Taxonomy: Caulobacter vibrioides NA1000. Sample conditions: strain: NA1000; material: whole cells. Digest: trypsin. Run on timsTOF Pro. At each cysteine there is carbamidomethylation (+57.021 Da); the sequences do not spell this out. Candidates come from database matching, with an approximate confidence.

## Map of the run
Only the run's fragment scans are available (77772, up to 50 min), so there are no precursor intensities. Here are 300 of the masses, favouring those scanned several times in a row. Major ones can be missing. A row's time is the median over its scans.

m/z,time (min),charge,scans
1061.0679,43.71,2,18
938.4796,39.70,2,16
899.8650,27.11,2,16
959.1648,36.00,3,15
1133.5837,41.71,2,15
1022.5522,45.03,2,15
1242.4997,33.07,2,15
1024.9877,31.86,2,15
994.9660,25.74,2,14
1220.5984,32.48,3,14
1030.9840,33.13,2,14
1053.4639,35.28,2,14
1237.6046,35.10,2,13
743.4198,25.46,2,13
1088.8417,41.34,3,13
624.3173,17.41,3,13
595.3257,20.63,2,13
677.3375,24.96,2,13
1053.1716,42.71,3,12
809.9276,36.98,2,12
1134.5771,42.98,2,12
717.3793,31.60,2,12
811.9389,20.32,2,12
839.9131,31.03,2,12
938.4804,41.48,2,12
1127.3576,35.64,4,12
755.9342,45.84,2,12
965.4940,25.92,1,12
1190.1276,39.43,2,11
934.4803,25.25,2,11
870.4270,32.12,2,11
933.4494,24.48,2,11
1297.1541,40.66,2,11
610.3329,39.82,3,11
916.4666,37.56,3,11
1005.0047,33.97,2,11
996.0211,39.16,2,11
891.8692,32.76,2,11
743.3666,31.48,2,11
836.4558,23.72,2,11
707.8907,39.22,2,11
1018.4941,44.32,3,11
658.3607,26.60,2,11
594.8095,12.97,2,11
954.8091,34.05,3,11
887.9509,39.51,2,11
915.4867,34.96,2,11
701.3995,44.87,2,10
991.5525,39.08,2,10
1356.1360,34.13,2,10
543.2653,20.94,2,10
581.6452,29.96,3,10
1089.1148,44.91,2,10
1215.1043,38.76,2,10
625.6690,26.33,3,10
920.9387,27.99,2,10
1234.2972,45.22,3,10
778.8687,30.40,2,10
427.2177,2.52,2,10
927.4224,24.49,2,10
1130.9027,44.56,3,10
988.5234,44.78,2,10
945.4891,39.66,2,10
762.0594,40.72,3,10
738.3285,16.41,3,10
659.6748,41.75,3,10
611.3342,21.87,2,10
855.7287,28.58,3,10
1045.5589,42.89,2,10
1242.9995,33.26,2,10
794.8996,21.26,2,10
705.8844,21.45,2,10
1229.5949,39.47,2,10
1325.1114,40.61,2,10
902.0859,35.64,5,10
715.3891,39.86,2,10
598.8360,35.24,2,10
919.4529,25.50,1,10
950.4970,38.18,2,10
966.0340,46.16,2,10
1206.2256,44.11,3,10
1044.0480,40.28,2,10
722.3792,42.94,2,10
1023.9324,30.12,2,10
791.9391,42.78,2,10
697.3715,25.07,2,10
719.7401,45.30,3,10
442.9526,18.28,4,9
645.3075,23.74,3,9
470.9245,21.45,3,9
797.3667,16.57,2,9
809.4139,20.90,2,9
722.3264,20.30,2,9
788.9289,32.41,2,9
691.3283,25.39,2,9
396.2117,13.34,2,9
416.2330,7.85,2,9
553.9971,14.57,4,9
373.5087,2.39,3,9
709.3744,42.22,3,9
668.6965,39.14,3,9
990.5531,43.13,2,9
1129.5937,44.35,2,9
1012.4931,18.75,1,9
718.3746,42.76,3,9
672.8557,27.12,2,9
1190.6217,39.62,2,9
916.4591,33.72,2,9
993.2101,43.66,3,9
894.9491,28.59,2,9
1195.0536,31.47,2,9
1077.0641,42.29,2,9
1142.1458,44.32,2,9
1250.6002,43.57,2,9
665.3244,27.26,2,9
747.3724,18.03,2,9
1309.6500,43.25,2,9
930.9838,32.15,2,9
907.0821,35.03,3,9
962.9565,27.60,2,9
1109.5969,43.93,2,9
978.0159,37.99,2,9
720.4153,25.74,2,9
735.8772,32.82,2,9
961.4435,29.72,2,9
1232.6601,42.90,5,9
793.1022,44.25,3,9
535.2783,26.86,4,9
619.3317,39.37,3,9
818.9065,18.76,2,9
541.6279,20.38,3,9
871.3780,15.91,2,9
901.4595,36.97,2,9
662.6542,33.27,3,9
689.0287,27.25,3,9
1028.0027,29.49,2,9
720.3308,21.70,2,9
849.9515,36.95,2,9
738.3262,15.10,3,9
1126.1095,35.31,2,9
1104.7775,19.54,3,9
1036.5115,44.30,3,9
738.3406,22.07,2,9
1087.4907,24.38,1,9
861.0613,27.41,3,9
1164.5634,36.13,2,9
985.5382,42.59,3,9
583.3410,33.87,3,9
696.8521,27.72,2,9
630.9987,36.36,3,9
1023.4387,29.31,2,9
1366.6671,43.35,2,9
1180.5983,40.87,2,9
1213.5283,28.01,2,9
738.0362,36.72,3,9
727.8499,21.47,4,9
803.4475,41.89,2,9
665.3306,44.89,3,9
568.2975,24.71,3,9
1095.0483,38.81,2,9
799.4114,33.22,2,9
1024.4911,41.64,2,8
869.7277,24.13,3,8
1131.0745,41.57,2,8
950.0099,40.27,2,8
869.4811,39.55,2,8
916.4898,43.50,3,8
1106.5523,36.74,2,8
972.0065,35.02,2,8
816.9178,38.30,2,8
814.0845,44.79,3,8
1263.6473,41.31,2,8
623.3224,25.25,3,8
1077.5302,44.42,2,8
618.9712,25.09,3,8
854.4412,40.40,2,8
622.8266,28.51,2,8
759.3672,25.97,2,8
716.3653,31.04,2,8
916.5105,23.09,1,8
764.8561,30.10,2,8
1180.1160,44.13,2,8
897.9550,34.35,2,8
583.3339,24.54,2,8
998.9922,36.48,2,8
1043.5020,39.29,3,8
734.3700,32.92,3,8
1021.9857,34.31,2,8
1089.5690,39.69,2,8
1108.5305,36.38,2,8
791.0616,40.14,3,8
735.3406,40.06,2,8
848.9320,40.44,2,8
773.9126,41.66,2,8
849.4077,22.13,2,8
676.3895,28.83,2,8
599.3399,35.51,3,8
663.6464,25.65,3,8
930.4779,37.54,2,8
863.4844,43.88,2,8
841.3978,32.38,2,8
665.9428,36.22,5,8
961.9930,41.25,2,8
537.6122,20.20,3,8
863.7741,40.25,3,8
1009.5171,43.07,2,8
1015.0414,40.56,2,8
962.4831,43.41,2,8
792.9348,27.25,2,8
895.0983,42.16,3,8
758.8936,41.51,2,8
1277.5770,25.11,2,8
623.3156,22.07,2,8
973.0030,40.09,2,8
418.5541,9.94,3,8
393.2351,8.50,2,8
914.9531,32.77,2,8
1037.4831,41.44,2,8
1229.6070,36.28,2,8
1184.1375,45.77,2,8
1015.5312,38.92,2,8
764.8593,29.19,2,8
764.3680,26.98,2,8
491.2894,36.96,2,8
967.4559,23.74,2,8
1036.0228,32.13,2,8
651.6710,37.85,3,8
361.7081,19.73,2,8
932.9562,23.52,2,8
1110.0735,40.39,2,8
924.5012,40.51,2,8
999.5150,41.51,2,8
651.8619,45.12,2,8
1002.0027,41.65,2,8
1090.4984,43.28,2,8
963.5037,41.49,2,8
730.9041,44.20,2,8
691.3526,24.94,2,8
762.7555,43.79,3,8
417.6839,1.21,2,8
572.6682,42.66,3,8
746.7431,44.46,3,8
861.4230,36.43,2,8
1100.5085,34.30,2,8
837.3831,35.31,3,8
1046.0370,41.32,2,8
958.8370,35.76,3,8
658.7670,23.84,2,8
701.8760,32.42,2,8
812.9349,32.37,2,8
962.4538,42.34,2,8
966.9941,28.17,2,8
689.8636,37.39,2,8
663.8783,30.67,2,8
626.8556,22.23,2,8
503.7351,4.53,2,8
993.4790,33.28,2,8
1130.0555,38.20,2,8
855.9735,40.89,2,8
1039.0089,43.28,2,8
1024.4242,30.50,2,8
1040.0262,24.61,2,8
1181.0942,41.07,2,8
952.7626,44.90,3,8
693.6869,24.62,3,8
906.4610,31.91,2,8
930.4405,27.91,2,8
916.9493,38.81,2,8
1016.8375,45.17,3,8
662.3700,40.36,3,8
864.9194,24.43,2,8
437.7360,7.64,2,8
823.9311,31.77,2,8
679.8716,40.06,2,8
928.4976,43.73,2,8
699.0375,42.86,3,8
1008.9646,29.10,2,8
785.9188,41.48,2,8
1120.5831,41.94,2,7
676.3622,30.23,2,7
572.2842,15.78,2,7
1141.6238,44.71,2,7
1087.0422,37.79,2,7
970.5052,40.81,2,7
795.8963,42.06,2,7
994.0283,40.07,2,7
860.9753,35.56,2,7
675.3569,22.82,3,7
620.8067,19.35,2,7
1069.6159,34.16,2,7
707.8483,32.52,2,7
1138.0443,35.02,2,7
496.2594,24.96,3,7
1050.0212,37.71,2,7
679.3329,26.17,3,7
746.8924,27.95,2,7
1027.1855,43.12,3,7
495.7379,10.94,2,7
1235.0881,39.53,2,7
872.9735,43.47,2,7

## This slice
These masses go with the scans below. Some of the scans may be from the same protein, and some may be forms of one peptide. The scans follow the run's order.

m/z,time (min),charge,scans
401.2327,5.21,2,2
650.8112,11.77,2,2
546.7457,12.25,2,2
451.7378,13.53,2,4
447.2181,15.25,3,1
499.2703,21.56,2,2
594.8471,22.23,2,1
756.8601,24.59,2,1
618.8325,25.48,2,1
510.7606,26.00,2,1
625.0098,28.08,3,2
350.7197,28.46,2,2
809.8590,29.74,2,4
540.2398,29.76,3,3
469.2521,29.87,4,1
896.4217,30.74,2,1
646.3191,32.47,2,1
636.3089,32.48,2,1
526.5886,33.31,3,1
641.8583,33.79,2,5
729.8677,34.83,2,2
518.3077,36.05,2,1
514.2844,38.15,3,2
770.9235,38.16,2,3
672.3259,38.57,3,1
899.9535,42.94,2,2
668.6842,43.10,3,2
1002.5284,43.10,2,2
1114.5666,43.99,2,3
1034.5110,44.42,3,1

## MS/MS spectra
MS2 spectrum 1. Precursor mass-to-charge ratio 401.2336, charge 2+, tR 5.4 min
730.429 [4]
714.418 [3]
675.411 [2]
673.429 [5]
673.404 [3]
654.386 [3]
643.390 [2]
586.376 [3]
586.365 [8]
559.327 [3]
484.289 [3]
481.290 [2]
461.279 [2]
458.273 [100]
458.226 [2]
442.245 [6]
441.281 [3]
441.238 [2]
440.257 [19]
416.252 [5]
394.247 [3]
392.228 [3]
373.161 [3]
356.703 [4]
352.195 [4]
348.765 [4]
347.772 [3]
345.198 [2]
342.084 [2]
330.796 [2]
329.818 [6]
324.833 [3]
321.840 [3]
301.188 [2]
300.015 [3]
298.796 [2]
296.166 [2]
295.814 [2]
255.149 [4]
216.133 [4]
Putative IDs:
  AGSKPVSR, probability 99%
Protein: Two-component response regulator cenR (cenR, A0A0H3CEJ4)
Peaks accounted for: 216.13 (internal-SK); 356.70 (y7-H2O++); 392.23 (precursor-H2O++); 440.26 (y4-H2O); 441.24 (b5); 458.27 (y4); 586.37 (y5); 673.40 (y6); 730.43 (y7)

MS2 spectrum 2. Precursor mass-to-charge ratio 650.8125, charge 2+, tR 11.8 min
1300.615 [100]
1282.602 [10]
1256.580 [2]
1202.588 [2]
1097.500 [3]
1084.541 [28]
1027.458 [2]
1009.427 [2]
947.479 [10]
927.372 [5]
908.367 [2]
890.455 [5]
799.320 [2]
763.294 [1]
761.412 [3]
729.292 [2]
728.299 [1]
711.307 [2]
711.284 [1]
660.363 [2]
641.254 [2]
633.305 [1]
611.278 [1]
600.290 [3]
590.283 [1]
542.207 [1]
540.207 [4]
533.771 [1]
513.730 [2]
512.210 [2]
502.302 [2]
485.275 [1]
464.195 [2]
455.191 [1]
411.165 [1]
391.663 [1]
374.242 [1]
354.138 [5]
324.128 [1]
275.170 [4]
Putative IDs:
  TDHGETSAQVAGK, probability 99%
Protein: Triosephosphate isomerase (tpiA, Q9A733)
Peaks accounted for: 275.17 (y3); 354.14 (b3); 374.24 (y4); 411.17 (b4); 455.19 (b9-H2O++); 464.20 (b9++); 485.28 (y5-NH3); 502.30 (y5); 512.21 (a5); 513.73 (b10++); 533.77 (y11-H2O++); 540.21 (b5); 600.29 (y12++); 641.25 (b6); 660.36 (y7); 728.30 (b7); 761.41 (y8); 799.32 (b8); 890.46 (y9); 927.37 (b9); 947.48 (y10); 1009.43 (b10-NH3); 1084.54 (y11); 1097.50 (b11); 1300.62 (precursor)

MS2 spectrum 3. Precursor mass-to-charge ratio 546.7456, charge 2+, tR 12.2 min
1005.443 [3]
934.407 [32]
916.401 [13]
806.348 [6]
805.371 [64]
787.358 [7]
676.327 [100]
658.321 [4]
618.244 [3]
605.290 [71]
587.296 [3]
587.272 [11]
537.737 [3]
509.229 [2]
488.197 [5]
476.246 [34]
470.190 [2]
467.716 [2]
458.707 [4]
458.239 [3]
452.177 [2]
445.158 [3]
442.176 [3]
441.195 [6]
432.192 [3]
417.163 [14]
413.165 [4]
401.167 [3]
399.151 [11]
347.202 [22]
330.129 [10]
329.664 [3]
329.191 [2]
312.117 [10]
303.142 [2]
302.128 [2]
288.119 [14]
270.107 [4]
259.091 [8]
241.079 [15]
Putative IDs:
  SAEEAEETAR, probability 99%
Protein: D-xylose 1-dehydrogenase (CCNA_02738, A0A0H3C9W0)
Peaks accounted for: 241.08 (internal-EE-H2O); 259.09 (internal-EE); 270.11 (b3-H2O); 288.12 (b3); 303.14 (y5++); 312.12 (internal-AEE-H2O); 329.19 (y3-H2O); 329.66 (y6-H2O++); 330.13 (internal-AEE); 347.20 (y3); 399.15 (b4-H2O); 401.17 (internal-AEEA); 417.16 (b4); 458.24 (y4-H2O); 458.71 (y8-H2O++); 467.72 (y8++); 470.19 (b5-H2O); 476.25 (y4); 488.20 (b5); 537.74 (precursor-H2O++); 587.27 (y5-H2O); 605.29 (y5); 658.32 (y6-H2O); 676.33 (y6); 787.36 (y7-H2O); 805.37 (y7); 916.40 (y8-H2O); 934.41 (y8); 1005.44 (y9)

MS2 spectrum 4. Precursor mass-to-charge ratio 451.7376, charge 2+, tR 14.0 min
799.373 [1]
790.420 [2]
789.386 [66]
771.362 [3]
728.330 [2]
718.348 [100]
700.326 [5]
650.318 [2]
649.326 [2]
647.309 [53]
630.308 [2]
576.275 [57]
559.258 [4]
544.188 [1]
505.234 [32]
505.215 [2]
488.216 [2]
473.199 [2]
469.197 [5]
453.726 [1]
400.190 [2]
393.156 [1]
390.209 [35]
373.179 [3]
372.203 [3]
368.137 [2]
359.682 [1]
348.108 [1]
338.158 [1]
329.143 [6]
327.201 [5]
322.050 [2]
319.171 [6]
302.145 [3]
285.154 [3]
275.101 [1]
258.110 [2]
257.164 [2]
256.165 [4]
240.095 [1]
Putative IDs:
  IAAAADASGR, probability 99%
Protein: D-xylose 1-dehydrogenase (CCNA_02738, A0A0H3C9W0)
Peaks accounted for: 256.17 (b3); 258.11 (internal-AAD); 285.15 (internal-AAAA); 302.15 (y3-NH3); 319.17 (y3); 327.20 (b4); 329.14 (internal-AAAD); 359.68 (y8++); 372.20 (y4-H2O); 373.18 (y4-NH3); 390.21 (y4); 488.22 (y5-NH3); 505.23 (y5); 576.28 (y6); 647.31 (y7); 700.33 (y8-H2O); 718.35 (y8); 771.36 (y9-H2O); 789.39 (y9)

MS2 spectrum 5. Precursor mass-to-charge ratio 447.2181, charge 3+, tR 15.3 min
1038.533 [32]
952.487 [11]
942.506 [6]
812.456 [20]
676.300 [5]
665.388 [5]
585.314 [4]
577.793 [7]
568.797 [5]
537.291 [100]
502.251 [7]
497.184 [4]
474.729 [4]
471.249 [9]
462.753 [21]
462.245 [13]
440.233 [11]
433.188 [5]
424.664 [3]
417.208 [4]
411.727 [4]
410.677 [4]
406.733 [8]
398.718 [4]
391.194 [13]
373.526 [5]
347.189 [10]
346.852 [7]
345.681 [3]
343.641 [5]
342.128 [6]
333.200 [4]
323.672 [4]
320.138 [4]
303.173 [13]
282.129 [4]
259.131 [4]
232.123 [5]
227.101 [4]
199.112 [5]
Putative IDs:
  GEDPEFKPHGAR, probability 99%
Protein: histidine kinase (CCNA_03027, A0A0H3CDR0)
Peaks accounted for: 227.10 (internal-PE); 303.17 (y3); 333.20 (y6++); 342.13 (internal-EDP); 346.85 (y9+++); 406.73 (y7++); 440.23 (y4); 462.25 (y8-H2O++); 471.25 (y8++); 537.29 (y5); 665.39 (y6); 812.46 (y7); 1038.53 (y9)

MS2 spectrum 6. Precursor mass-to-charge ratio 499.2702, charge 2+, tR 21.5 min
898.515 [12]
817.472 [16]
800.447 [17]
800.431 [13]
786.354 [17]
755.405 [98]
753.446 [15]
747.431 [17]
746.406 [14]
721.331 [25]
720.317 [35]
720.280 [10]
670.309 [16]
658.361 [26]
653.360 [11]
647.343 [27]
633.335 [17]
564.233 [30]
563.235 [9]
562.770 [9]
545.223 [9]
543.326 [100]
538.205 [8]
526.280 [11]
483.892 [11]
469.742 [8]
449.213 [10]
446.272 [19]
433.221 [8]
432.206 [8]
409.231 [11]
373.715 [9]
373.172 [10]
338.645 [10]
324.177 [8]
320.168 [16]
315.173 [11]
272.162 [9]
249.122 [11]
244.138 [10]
Putative IDs:
  IEPDPTVAR, probability 99%
Protein: Two-component response regulator cenR (cenR, A0A0H3CEJ4)
Peaks accounted for: 272.16 (internal-TVA); 446.27 (y4); 543.33 (y5); 755.41 (y7)

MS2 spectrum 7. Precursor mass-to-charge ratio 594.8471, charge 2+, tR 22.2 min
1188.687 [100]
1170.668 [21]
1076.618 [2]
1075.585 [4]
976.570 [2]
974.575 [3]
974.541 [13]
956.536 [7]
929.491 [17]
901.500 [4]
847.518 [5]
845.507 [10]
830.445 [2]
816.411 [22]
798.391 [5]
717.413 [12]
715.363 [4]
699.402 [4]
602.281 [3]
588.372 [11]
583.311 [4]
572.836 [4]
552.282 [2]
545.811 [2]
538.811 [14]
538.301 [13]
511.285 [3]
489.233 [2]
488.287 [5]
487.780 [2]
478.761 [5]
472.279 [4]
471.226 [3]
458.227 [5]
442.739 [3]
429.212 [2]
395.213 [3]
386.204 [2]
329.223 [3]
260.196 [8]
Putative IDs:
  LTEKETNILK, probability 99%
Protein: Two-component response regulator cenR (cenR, A0A0H3CEJ4)
Peaks accounted for: 260.20 (y2); 458.23 (internal-ETNI); 472.28 (b4); 487.78 (y8++); 538.30 (y9++); 583.31 (b5-H2O); 588.37 (y5); 699.40 (y6-H2O); 717.41 (y6); 798.39 (b7-H2O); 816.41 (b7); 845.51 (y7); 901.50 (a8); 929.49 (b8); 956.54 (y8-H2O); 974.54 (y8); 1075.59 (y9); 1188.69 (precursor)

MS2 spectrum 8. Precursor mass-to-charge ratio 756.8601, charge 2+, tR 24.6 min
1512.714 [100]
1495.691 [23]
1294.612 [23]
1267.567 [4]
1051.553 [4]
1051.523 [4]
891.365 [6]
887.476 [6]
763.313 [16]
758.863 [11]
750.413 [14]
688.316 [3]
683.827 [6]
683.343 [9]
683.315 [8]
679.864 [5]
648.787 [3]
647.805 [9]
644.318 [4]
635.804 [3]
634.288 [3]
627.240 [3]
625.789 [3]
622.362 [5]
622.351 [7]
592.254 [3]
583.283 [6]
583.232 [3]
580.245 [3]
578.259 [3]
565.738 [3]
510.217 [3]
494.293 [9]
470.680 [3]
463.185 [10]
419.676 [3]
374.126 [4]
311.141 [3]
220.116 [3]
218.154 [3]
Putative IDs:
  FAEDYHQQYLAK, probability 99%
Protein: Peptide methionine sulfoxide reductase MsrA 1 (msrA1, Q9A9I6)
Peaks accounted for: 218.15 (y2); 463.19 (b4); 494.29 (y4); 510.22 (b8++); 583.23 (b9-NH3++); 583.28 (y9++); 622.35 (y5); 647.81 (y10++); 683.32 (y11++); 750.41 (y6); 763.31 (b6); 887.48 (y7); 891.37 (b7); 1294.61 (y10); 1512.71 (precursor)

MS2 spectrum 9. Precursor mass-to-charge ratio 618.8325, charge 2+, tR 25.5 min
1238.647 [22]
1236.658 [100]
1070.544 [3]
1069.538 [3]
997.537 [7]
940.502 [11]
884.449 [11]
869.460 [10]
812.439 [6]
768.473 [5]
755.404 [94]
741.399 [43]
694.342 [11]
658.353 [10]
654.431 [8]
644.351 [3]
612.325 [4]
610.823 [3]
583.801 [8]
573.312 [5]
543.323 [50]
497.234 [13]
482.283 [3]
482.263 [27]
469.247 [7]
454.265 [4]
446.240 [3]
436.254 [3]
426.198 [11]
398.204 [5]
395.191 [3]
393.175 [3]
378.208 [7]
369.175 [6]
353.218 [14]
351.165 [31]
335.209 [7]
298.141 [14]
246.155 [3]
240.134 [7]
Putative IDs:
  [Gln->pyro-Glu]-QKIEPDPTVAR, probability 99%
Protein: Two-component response regulator cenR (cenR, A0A0H3CEJ4)
Peaks accounted for: 240.13 (b2); 246.16 (y2); 335.21 (b3-H2O); 353.22 (b3); 378.21 (y7++); 454.27 (a4); 482.26 (b4); 543.32 (y5); 658.35 (y6); 694.34 (b6); 755.40 (y7); 884.45 (y8); 997.54 (y9); 1236.66 (precursor)

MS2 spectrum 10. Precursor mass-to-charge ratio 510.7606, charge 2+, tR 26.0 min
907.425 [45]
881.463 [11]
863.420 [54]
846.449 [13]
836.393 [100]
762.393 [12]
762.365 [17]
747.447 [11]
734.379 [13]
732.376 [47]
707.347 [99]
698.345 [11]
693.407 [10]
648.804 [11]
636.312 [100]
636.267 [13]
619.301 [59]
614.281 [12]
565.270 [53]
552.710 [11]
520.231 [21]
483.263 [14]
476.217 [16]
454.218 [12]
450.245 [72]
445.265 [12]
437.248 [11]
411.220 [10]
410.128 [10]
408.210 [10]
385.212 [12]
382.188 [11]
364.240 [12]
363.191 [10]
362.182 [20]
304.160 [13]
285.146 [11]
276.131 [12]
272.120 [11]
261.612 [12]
Putative IDs:
  LAEAADAFGR, probability 99%
Protein: histidine kinase (CCNA_03027, A0A0H3CDR0)
Peaks accounted for: 362.18 (y3-NH3); 385.21 (b4); 450.25 (y4); 454.22 (y9++); 565.27 (y5); 636.31 (y6); 707.35 (y7); 836.39 (y8); 907.43 (y9)

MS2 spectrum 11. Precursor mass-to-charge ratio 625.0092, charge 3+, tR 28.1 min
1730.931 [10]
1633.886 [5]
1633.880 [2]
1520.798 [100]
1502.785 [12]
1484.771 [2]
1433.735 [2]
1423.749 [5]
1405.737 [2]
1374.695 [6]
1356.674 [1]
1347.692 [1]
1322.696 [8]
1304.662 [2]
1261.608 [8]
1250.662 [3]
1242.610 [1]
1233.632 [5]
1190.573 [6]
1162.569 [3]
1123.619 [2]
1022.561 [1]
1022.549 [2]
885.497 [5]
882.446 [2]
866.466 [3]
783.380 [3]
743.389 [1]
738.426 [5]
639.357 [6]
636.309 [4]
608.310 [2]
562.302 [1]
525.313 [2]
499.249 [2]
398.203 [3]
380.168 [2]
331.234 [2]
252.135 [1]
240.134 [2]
Putative IDs:
  AAPIPTAQTHFVNGHALK, probability 99%
Protein: Peptide methionine sulfoxide reductase MsrA 1 (msrA1, Q9A9I6)
Peaks accounted for: 240.13 (b3); 331.23 (y3); 380.17 (internal-NGHA); 398.20 (internal-PTAQ); 499.25 (internal-PTAQT); 525.31 (y5); 562.30 (y10++); 636.31 (internal-PTAQTH); 639.36 (y6); 738.43 (y7); 885.50 (y8); 1022.55 (y9); 1322.70 (y12); 1423.75 (y13); 1502.79 (y14-H2O); 1520.80 (y14); 1633.88 (y15); 1730.93 (y16)

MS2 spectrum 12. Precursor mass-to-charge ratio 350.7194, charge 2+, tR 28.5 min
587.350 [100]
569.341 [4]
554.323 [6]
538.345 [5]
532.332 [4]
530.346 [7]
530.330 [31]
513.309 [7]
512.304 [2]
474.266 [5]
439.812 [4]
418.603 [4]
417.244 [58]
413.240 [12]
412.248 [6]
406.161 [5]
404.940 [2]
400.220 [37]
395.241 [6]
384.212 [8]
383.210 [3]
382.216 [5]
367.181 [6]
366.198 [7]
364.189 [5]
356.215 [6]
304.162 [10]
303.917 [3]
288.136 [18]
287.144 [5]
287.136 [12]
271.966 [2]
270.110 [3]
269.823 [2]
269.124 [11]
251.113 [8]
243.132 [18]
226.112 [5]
Putative IDs: not identified

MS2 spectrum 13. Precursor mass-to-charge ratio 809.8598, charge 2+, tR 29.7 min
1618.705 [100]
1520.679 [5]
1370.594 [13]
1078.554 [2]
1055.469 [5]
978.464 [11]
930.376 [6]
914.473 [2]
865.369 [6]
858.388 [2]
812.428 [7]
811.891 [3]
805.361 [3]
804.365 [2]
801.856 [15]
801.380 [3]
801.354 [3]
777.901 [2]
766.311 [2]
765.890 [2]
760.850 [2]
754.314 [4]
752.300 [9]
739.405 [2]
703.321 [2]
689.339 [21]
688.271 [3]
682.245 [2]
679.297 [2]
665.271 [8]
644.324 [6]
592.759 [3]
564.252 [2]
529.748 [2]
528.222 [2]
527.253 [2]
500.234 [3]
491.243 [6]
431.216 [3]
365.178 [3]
Putative IDs:
  TFWENHDPTQGMR, probability 99%
Protein: Peptide methionine sulfoxide reductase MsrA 1 (msrA1, Q9A9I6)
Peaks accounted for: 491.24 (y4); 564.25 (b4); 592.76 (y10++); 689.34 (y6); 801.35 (precursor-NH3++); 804.37 (y7); 930.38 (b7); 1055.47 (y9); 1370.59 (y11); 1618.71 (precursor)

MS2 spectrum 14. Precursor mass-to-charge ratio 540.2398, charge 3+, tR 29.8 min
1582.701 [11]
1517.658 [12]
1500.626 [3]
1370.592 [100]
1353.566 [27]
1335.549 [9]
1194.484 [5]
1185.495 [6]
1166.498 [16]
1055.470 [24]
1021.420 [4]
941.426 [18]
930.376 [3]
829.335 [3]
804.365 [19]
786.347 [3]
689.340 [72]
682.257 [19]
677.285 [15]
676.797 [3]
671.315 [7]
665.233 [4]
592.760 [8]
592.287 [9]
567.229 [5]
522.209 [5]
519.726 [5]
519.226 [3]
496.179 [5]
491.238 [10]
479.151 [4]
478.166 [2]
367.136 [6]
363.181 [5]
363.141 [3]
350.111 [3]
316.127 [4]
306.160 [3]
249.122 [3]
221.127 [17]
The same neutral mass as scan 13, in a different charge state and at about the same time. The peaks in common include that scan's b7, y4, y6, y7, y9, y10++ and y11.
Putative IDs:
  TFWENHDPTQGMR, probability 99%
Protein: Peptide methionine sulfoxide reductase MsrA 1 (msrA1, Q9A9I6)
Peaks accounted for: 221.13 (a2); 249.12 (b2); 306.16 (y2); 316.13 (internal-WE); 363.18 (y3); 367.14 (internal-NHD); 491.24 (y4); 496.18 (internal-ENHD); 519.73 (y9-NH3++); 567.23 (internal-WENH); 592.29 (y5); 592.76 (y10++); 676.80 (y11-H2O++); 677.29 (y11-NH3++); 689.34 (y6); 804.37 (y7); 930.38 (b7); 941.43 (y8); 1055.47 (y9); 1166.50 (y10-H2O); 1353.57 (y11-NH3); 1370.59 (y11); 1500.63 (y12-NH3); 1517.66 (y12)

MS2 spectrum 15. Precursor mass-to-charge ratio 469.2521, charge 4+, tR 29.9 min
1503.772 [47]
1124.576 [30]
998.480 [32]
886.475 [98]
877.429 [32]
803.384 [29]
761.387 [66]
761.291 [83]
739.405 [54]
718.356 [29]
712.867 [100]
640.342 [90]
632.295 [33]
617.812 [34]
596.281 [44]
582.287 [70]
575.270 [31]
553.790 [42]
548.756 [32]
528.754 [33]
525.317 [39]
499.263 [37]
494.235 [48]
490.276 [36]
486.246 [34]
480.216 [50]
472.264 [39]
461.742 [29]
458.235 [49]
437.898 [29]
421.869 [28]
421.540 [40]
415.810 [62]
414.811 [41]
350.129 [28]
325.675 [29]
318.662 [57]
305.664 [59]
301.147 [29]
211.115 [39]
Compared with scan 11, this peptide measures about 0.97 Da heavier. The peaks in common include that scan's y5. Moved by the same mass: that scan's y6 to 640.34, y7 to 739.41, y8 to 886.48.
Putative IDs:
  AAPIPTAQTHFVN[Deamidated]GHALK, probability 90%
Protein: Peptide methionine sulfoxide reductase MsrA 1 (msrA1, Q9A9I6)
Peaks accounted for: 486.25 (b10-NH3++); 525.32 (y5); 553.79 (y10-H2O++); 617.81 (y11-H2O++); 640.34 (y6); 712.87 (y13++); 739.41 (y7); 761.39 (y14++); 886.48 (y8); 1124.58 (y10); 1503.77 (y14-H2O)

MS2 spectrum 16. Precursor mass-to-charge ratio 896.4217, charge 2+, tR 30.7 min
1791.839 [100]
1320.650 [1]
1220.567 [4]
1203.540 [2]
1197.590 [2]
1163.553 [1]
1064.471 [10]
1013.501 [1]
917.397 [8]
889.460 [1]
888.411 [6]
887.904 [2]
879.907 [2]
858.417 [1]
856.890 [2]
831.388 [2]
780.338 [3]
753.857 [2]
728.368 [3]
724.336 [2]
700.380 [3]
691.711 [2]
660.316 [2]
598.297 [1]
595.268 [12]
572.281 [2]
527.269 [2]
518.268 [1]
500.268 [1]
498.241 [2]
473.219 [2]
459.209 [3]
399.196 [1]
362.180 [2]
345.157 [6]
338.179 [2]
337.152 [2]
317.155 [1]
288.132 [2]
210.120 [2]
Putative IDs:
  WTGQVGVFHGQPCYR, probability 99%
Protein: Molybdopterin-synthase adenylyltransferase (moeB, A0A0H3CDC0)
Peaks accounted for: 288.13 (b2); 317.16 (a3); 338.18 (y2); 345.16 (b3); 459.21 (y7++); 473.22 (b4); 498.24 (b9-NH3++); 572.28 (b5); 595.27 (y4); 660.32 (y11++); 700.38 (a7); 724.34 (y12++); 728.37 (b7); 780.34 (y6); 858.42 (b8-NH3); 887.90 (precursor-NH3++); 917.40 (y7); 1064.47 (y8); 1163.55 (y9); 1197.59 (b11); 1203.54 (y10-NH3); 1220.57 (y10); 1791.84 (precursor)

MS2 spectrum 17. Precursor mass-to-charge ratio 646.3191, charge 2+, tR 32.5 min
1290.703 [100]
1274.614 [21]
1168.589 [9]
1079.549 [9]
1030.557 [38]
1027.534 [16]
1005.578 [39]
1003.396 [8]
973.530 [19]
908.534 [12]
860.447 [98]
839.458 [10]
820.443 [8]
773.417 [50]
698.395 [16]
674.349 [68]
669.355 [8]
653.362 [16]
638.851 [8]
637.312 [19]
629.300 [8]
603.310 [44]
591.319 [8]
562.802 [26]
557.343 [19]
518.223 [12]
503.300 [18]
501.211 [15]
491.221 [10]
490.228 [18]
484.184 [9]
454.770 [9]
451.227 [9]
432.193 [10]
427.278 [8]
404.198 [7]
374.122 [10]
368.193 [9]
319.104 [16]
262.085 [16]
Putative IDs:
  M[Oxidation]NGLSVALDEAR, probability 99%
Protein: Triosephosphate isomerase (tpiA, Q9A733)
Peaks accounted for: 262.09 (b2); 319.10 (b3); 368.19 (b4-CH4SO); 404.20 (a4); 432.19 (b4); 490.23 (y4); 501.21 (b5-H2O); 603.31 (y5); 637.31 (precursor-H2O++); 674.35 (y6); 773.42 (y7); 860.45 (y8); 973.53 (y9); 1030.56 (y10)

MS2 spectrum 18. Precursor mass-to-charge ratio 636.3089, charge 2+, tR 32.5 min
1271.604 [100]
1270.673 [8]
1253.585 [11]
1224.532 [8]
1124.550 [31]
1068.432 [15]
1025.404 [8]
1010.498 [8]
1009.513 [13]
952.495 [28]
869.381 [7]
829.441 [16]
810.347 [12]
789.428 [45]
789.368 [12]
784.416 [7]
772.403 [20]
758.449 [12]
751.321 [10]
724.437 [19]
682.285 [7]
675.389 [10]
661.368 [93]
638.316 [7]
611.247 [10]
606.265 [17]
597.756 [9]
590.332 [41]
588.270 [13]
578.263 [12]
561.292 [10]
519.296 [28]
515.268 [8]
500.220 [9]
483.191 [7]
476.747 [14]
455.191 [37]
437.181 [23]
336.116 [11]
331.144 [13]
Putative IDs:
  SSCVTFVACLK, probability 25%
  LGHVSSGVSAGGDAG at M+1, probability 15%
The fragments do not clearly separate these candidates.
Protein: Phosphatidylinositol-specific phospholipase C1-like protein (CCNA_03020, A0A0H3CC17), if the peptide is right
Peaks accounted for, taking the likeliest candidate: 590.33 (y5); 682.29 (b6); 1271.60 (precursor)

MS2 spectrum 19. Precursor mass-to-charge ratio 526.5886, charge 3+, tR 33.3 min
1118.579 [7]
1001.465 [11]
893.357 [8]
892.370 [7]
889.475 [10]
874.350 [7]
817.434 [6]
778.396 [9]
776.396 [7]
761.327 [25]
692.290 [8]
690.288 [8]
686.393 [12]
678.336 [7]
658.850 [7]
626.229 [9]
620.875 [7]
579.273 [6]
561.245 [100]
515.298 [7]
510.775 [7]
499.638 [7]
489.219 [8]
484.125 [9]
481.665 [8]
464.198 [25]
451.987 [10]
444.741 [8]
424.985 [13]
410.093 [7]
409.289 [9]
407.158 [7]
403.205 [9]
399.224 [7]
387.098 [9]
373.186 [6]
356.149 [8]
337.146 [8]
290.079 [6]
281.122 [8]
Putative IDs:
  LKLEMAMAEPCER, probability 90%
Protein: histidine kinase (CCNA_03027, A0A0H3CDR0)
Peaks accounted for: 281.12 (y4++); 290.08 (internal-CE); 444.74 (b8++); 464.20 (y3); 561.25 (y4); 686.39 (b6); 690.29 (y5); 761.33 (y6); 817.43 (b7); 874.35 (y7-H2O); 892.37 (y7)

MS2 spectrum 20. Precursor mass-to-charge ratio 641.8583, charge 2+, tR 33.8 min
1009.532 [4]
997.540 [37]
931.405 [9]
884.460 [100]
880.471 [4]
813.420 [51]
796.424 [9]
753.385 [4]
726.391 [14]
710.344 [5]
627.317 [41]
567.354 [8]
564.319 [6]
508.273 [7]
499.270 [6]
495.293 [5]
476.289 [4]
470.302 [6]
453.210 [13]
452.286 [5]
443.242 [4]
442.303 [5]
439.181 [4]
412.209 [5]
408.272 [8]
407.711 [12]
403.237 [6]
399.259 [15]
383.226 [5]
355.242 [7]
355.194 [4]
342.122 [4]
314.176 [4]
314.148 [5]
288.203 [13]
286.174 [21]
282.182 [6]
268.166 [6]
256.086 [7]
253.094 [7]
Putative IDs:
  TALLASVSHDLR, probability 99%
Protein: histidine kinase (CCNA_03027, A0A0H3CDR0)
Peaks accounted for: 253.09 (internal-HD); 268.17 (b3-H2O); 286.17 (b3); 288.20 (y2); 399.26 (b4); 403.24 (y3); 442.30 (a5); 452.29 (b5-H2O); 453.21 (internal-SHDL); 470.30 (b5); 499.27 (y9++); 627.32 (y5); 726.39 (y6); 813.42 (y7); 880.47 (b9); 884.46 (y8); 997.54 (y9)

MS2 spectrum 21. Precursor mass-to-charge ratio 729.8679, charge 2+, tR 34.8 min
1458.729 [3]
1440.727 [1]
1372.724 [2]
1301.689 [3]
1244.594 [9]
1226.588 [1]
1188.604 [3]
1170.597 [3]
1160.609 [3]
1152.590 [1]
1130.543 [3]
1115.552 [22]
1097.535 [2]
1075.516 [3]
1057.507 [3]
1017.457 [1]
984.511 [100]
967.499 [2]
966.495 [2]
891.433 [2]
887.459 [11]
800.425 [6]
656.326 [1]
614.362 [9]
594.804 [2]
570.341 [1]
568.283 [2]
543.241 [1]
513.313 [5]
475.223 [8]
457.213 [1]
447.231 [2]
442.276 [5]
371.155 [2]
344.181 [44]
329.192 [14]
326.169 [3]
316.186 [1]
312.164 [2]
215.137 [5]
Putative IDs:
  TLEMPSADTALPGR, probability 99%
Protein: Peptide methionine sulfoxide reductase MsrA 1 (msrA1, Q9A9I6)
Peaks accounted for: 215.14 (b2); 312.16 (y3-NH3); 316.19 (a3); 326.17 (b3-H2O); 329.19 (y3); 344.18 (b3); 371.16 (internal-PSAD); 442.28 (y4); 447.23 (a4); 457.21 (b4-H2O); 475.22 (b4); 513.31 (y5); 543.24 (internal-PSADTA); 614.36 (y6); 800.43 (y8); 887.46 (y9); 966.50 (y10-H2O); 967.50 (y10-H2O isotope); 984.51 (y10); 1017.46 (b10); 1097.54 (y11-H2O); 1115.55 (y11); 1130.54 (b11); 1226.59 (y12-H2O); 1244.59 (y12); 1458.73 (precursor)

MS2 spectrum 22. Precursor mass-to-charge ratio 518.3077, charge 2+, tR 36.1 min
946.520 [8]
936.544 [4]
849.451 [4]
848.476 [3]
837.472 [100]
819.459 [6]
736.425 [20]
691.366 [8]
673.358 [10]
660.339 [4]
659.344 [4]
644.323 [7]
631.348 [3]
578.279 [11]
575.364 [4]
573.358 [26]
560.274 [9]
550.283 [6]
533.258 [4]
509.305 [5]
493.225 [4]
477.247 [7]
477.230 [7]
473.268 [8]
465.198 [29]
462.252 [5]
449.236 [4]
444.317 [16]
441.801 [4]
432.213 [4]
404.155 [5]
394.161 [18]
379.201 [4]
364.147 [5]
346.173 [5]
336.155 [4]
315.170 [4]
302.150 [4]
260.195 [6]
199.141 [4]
Putative IDs:
  VVTYEALLK, probability 99%
Protein: Peptide methionine sulfoxide reductase MsrA 1 (msrA1, Q9A9I6)
Peaks accounted for: 199.14 (b2); 260.20 (y2); 364.15 (internal-YEA); 394.16 (internal-TYE); 444.32 (y4); 465.20 (internal-TYEA); 477.23 (internal-YEAL); 493.23 (internal-VTYE); 509.31 (precursor-H2O++); 573.36 (y5); 736.43 (y6); 819.46 (y7-H2O); 837.47 (y7); 936.54 (y8)

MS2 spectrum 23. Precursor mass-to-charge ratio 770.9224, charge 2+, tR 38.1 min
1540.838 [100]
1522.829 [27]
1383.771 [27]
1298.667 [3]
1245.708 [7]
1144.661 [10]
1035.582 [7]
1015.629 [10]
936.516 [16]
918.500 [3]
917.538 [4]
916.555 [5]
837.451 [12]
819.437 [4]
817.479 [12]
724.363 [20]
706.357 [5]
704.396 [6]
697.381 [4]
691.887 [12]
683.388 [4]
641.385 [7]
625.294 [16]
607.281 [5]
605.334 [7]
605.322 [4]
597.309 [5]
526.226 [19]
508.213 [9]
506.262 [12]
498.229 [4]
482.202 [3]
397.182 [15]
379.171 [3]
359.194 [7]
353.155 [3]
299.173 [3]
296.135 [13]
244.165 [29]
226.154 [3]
Putative IDs:
  TGHTEVVLVVFDPK, probability 99%
Protein: Peptide methionine sulfoxide reductase MsrA 1 (msrA1, Q9A9I6)
Peaks accounted for: 226.15 (y2-H2O); 244.17 (y2); 296.14 (b3); 359.19 (y3); 379.17 (b4-H2O); 397.18 (b4); 498.23 (a5); 506.26 (y4); 508.21 (b5-H2O); 526.23 (b5); 605.33 (y5); 607.28 (b6-H2O); 625.29 (b6); 691.89 (y12++); 704.40 (y6); 706.36 (b7-H2O); 724.36 (b7); 817.48 (y7); 819.44 (b8-H2O); 837.45 (b8); 916.56 (y8); 918.50 (b9-H2O); 936.52 (b9); 1015.63 (y9); 1035.58 (b10); 1144.66 (y10); 1245.71 (y11); 1540.84 (precursor)

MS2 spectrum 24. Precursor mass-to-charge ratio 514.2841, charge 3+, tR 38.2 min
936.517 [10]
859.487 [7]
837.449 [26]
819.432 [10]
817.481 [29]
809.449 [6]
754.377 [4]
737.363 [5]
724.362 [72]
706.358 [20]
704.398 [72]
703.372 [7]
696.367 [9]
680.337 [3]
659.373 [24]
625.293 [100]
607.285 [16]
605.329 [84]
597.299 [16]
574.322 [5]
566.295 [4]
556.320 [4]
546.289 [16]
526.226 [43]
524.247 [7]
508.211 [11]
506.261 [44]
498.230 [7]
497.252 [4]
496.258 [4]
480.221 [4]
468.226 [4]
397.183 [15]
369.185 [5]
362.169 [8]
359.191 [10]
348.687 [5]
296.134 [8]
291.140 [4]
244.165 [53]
Same neutral mass as scan 23, at another charge and at about the same time. Shared peaks include that scan's b8, b9, y2, y3, y4, y5, y6 and y7.
Putative IDs:
  TGHTEVVLVVFDPK, probability 99%
Protein: Peptide methionine sulfoxide reductase MsrA 1 (msrA1, Q9A9I6)
Peaks accounted for: 244.17 (y2); 296.13 (b3); 359.19 (y3); 362.17 (internal-VFD); 369.19 (a4); 397.18 (b4); 498.23 (a5); 506.26 (y4); 508.21 (b5-H2O); 526.23 (b5); 597.30 (a6); 605.33 (y5); 607.29 (b6-H2O); 625.29 (b6); 696.37 (a7); 704.40 (y6); 706.36 (b7-H2O); 724.36 (b7); 809.45 (a8); 817.48 (y7); 819.43 (b8-H2O); 837.45 (b8); 936.52 (b9)

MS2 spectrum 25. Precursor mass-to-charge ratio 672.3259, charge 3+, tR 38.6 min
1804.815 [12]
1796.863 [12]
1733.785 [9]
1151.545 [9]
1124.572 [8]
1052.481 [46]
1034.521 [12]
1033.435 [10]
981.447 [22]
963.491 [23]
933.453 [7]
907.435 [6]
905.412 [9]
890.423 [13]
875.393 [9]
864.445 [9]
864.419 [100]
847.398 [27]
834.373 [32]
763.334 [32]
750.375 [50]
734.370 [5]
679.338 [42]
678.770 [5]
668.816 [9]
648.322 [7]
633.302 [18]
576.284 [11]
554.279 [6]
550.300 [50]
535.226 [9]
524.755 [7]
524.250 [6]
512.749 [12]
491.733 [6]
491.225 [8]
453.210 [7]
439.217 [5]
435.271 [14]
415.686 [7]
Putative IDs:
  FAPNHADLDAVNAEDFLR, probability 90%
Protein: D-xylose 1-dehydrogenase (CCNA_02738, A0A0H3C9W0)
Peaks accounted for: 435.27 (y3); 491.23 (b9++); 535.23 (internal-PNHAD); 550.30 (y4); 576.28 (b11++); 633.30 (b12++); 668.82 (b13++); 679.34 (y5); 750.38 (y6); 847.40 (y7-NH3); 864.42 (y7); 890.42 (y16-NH3++); 963.49 (y8); 981.45 (b9); 1034.52 (y9); 1052.48 (b10); 1151.55 (b11); 1796.86 (y16)

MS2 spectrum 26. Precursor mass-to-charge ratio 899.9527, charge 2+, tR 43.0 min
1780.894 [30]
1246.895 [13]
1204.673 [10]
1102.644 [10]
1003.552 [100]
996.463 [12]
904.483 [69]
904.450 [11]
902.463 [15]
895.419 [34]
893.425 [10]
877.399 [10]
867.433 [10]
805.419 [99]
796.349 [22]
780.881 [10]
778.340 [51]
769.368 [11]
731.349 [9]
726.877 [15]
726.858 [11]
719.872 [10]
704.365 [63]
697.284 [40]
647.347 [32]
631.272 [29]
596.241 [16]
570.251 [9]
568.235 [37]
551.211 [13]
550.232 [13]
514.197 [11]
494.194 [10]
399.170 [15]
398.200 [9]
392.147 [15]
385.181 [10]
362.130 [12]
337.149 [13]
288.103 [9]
Putative IDs:
  DFEGFTVVVTGGSTGLGR, probability 90%
Protein: D-xylose 1-dehydrogenase (CCNA_02738, A0A0H3C9W0)
Peaks accounted for: 392.15 (b3); 596.24 (b5); 647.35 (y7); 697.28 (b6); 704.37 (y8); 778.34 (b7-H2O); 796.35 (b7); 805.42 (y9); 877.40 (b8-H2O); 895.42 (b8); 904.48 (y10); 1003.55 (y11)

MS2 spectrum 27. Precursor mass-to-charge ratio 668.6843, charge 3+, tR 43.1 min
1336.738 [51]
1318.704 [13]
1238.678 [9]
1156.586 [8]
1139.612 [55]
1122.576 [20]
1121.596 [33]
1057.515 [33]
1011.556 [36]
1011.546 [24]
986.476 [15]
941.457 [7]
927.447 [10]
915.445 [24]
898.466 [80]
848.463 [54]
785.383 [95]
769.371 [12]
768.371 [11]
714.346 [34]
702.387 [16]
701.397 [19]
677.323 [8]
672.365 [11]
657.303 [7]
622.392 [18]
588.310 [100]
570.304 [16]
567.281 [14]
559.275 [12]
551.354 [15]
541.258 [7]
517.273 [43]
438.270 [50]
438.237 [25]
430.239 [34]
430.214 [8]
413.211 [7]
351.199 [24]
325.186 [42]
Putative IDs:
  VASTAEDIAGAAVFLASPASR, probability 90%
Protein: D-xylose 1-dehydrogenase (CCNA_02738, A0A0H3C9W0)
Peaks accounted for: 351.20 (y7++); 413.21 (y4-NH3); 430.24 (y4); 517.27 (y5); 541.26 (b6-H2O); 559.28 (b6); 570.30 (y6-H2O); 588.31 (y6); 701.40 (y7); 769.37 (b8-H2O); 848.46 (y8); 915.45 (b10); 986.48 (b11); 1057.52 (b12); 1156.59 (b13)

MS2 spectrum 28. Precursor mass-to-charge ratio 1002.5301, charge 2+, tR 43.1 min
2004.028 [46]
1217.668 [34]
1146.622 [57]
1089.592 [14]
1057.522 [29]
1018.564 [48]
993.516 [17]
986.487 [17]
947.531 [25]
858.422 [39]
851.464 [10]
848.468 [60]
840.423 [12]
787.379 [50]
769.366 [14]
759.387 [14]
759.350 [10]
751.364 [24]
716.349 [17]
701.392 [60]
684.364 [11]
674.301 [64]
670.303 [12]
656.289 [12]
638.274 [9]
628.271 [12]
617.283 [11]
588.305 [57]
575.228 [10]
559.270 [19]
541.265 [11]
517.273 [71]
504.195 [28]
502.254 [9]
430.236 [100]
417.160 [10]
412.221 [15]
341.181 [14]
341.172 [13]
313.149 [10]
Same neutral mass as scan 27, at another charge and at about the same time. The peaks in common include scan 27's b6, b11, b12, y5, y6, y7 and y8.
Putative IDs:
  VASTAEDIAGAAVFLASPASR, probability 99%
Protein: D-xylose 1-dehydrogenase (CCNA_02738, A0A0H3C9W0)
Peaks accounted for: 341.18 (b4-H2O); 412.22 (b5-H2O); 417.16 (internal-TAED); 430.24 (b5); 517.27 (y5); 541.27 (b6-H2O); 559.27 (b6); 588.31 (y6); 656.29 (b7-H2O); 674.30 (b7); 684.36 (y7-NH3); 701.39 (y7); 759.39 (a8); 769.37 (b8-H2O); 787.38 (b8); 840.42 (b9-H2O); 848.47 (y8); 858.42 (b9); 947.53 (y9); 986.49 (b11); 993.52 (precursor-H2O++); 1018.56 (y10); 1057.52 (b12); 1089.59 (y11); 1146.62 (y12); 1217.67 (y13); 2004.03 (precursor)

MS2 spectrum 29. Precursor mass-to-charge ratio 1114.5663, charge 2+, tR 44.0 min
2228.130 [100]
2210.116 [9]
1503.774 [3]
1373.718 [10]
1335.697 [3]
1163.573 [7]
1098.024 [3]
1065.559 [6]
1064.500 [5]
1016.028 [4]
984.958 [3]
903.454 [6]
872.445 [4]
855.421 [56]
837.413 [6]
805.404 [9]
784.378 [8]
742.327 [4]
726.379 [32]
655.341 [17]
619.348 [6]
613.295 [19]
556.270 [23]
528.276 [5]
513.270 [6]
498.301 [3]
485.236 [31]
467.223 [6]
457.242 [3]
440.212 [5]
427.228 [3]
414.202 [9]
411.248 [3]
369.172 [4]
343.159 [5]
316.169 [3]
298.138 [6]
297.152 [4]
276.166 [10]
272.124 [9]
Putative IDs:
  AEAAAAAGLEPIVCVGETLETR, probability 99%
Protein: Triosephosphate isomerase (tpiA, Q9A733)
Peaks accounted for: 272.12 (b3); 276.17 (y2); 343.16 (b4); 414.20 (b5); 457.24 (a6); 467.22 (b6-H2O); 485.24 (b6); 528.28 (a7); 556.27 (b7); 613.30 (b8); 619.35 (y5); 726.38 (b9); 805.40 (y7); 837.41 (b10-H2O); 855.42 (b10); 872.45 (y16++); 1064.50 (y9); 1065.56 (b12); 1163.57 (y10); 1373.72 (y12); 2228.13 (precursor)

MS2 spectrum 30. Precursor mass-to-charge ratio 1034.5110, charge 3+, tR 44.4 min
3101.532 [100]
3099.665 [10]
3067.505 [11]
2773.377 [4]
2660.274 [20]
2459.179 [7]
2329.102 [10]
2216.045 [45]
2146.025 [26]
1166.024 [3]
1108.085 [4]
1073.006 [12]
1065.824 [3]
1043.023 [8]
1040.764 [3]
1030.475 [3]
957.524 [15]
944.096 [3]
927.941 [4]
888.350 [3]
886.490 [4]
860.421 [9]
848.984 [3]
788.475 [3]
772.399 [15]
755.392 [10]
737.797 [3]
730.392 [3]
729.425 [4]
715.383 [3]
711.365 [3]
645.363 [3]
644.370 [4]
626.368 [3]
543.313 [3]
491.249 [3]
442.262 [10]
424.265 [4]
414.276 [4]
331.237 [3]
Putative IDs:
  GLGTITTEIAPAGPFYFAEDYHQQYLAK, probability 90%
Protein: Peptide methionine sulfoxide reductase MsrA 1 (msrA1, Q9A9I6)
Peaks accounted for: 331.24 (y3); 442.26 (b5); 543.31 (b6); 644.37 (b7); 755.39 (b8-H2O); 886.49 (b9); 957.52 (b10); 1073.01 (y18++); 2216.05 (y19); 2329.10 (y20); 2660.27 (y23); 2773.38 (y24); 3101.53 (precursor)

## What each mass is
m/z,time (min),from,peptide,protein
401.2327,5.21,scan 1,AGSKPVSR,cenR
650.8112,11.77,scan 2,TDHGETSAQVAGK,tpiA
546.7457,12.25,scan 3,SAEEAEETAR,D-xylose 1-dehydrogenase (A0A0H3C9W0)
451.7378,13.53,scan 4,IAAAADASGR,D-xylose 1-dehydrogenase (A0A0H3C9W0)
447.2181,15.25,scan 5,GEDPEFKPHGAR,histidine kinase (A0A0H3CDR0)
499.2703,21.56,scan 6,IEPDPTVAR,cenR
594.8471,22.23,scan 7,LTEKETNILK,cenR
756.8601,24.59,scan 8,FAEDYHQQYLAK,msrA1
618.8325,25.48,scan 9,[Gln->pyro-Glu]-QKIEPDPTVAR,cenR
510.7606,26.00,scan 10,LAEAADAFGR,histidine kinase (A0A0H3CDR0)
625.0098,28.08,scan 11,AAPIPTAQTHFVNGHALK,msrA1
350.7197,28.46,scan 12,unknown,-
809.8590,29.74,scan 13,TFWENHDPTQGMR,msrA1
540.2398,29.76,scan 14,TFWENHDPTQGMR,msrA1
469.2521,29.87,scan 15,AAPIPTAQTHFVN[Deamidated]GHALK,msrA1
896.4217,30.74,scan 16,WTGQVGVFHGQPCYR,moeB
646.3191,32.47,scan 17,M[Oxidation]NGLSVALDEAR,tpiA
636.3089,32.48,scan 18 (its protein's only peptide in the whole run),SSCVTFVACLK (only a guess),"Phosphatidylinositol-specific phospholipase C1-like protein (A0A0H3CC17), if the peptide is right (rests on one peptide)"
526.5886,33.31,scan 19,LKLEMAMAEPCER,histidine kinase (A0A0H3CDR0)
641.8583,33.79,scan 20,TALLASVSHDLR,histidine kinase (A0A0H3CDR0)
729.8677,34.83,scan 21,TLEMPSADTALPGR,msrA1
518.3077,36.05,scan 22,VVTYEALLK,msrA1
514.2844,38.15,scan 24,TGHTEVVLVVFDPK,msrA1
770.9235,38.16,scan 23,TGHTEVVLVVFDPK,msrA1
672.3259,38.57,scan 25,FAPNHADLDAVNAEDFLR,D-xylose 1-dehydrogenase (A0A0H3C9W0)
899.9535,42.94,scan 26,DFEGFTVVVTGGSTGLGR,D-xylose 1-dehydrogenase (A0A0H3C9W0)
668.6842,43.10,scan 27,VASTAEDIAGAAVFLASPASR,D-xylose 1-dehydrogenase (A0A0H3C9W0)
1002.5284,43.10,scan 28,VASTAEDIAGAAVFLASPASR,D-xylose 1-dehydrogenase (A0A0H3C9W0)
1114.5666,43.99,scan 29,AEAAAAAGLEPIVCVGETLETR,tpiA
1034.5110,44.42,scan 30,GLGTITTEIAPAGPFYFAEDYHQQYLAK,msrA1

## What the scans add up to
- Scans 1, 6, 7 and 9: 4 peptides of Two-component response regulator cenR (cenR, A0A0H3CEJ4). These scans cover residues 156-165, 170-177 and 205-215 of its 228 residues.
- Scans 2, 17 and 29: 3 peptides of Triosephosphate isomerase (tpiA, Q9A733). These scans cover residues 18-29 and 106-140 of its 253 residues.
- Scans 3, 4, 25, 26, 27 and 28: 5 peptides of D-xylose 1-dehydrogenase (CCNA_02738, A0A0H3C9W0). These scans cover residues 11-28, 49-58, 83-92, 105-122 and 230-250 of its 273 residues.
- Scans 5, 10, 19 and 20: 4 peptides of histidine kinase (CCNA_03027, A0A0H3CDR0). These scans cover residues 198-219, 243-254 and 260-272 of its 445 residues.
- Scans 8, 11, 13, 14, 15, 21, 22, 23, 24 and 30: 7 peptides of Peptide methionine sulfoxide reductase MsrA 1 (msrA1, Q9A9I6). These scans cover residues 7-38, 93-128 and 167-194 of its 217 residues.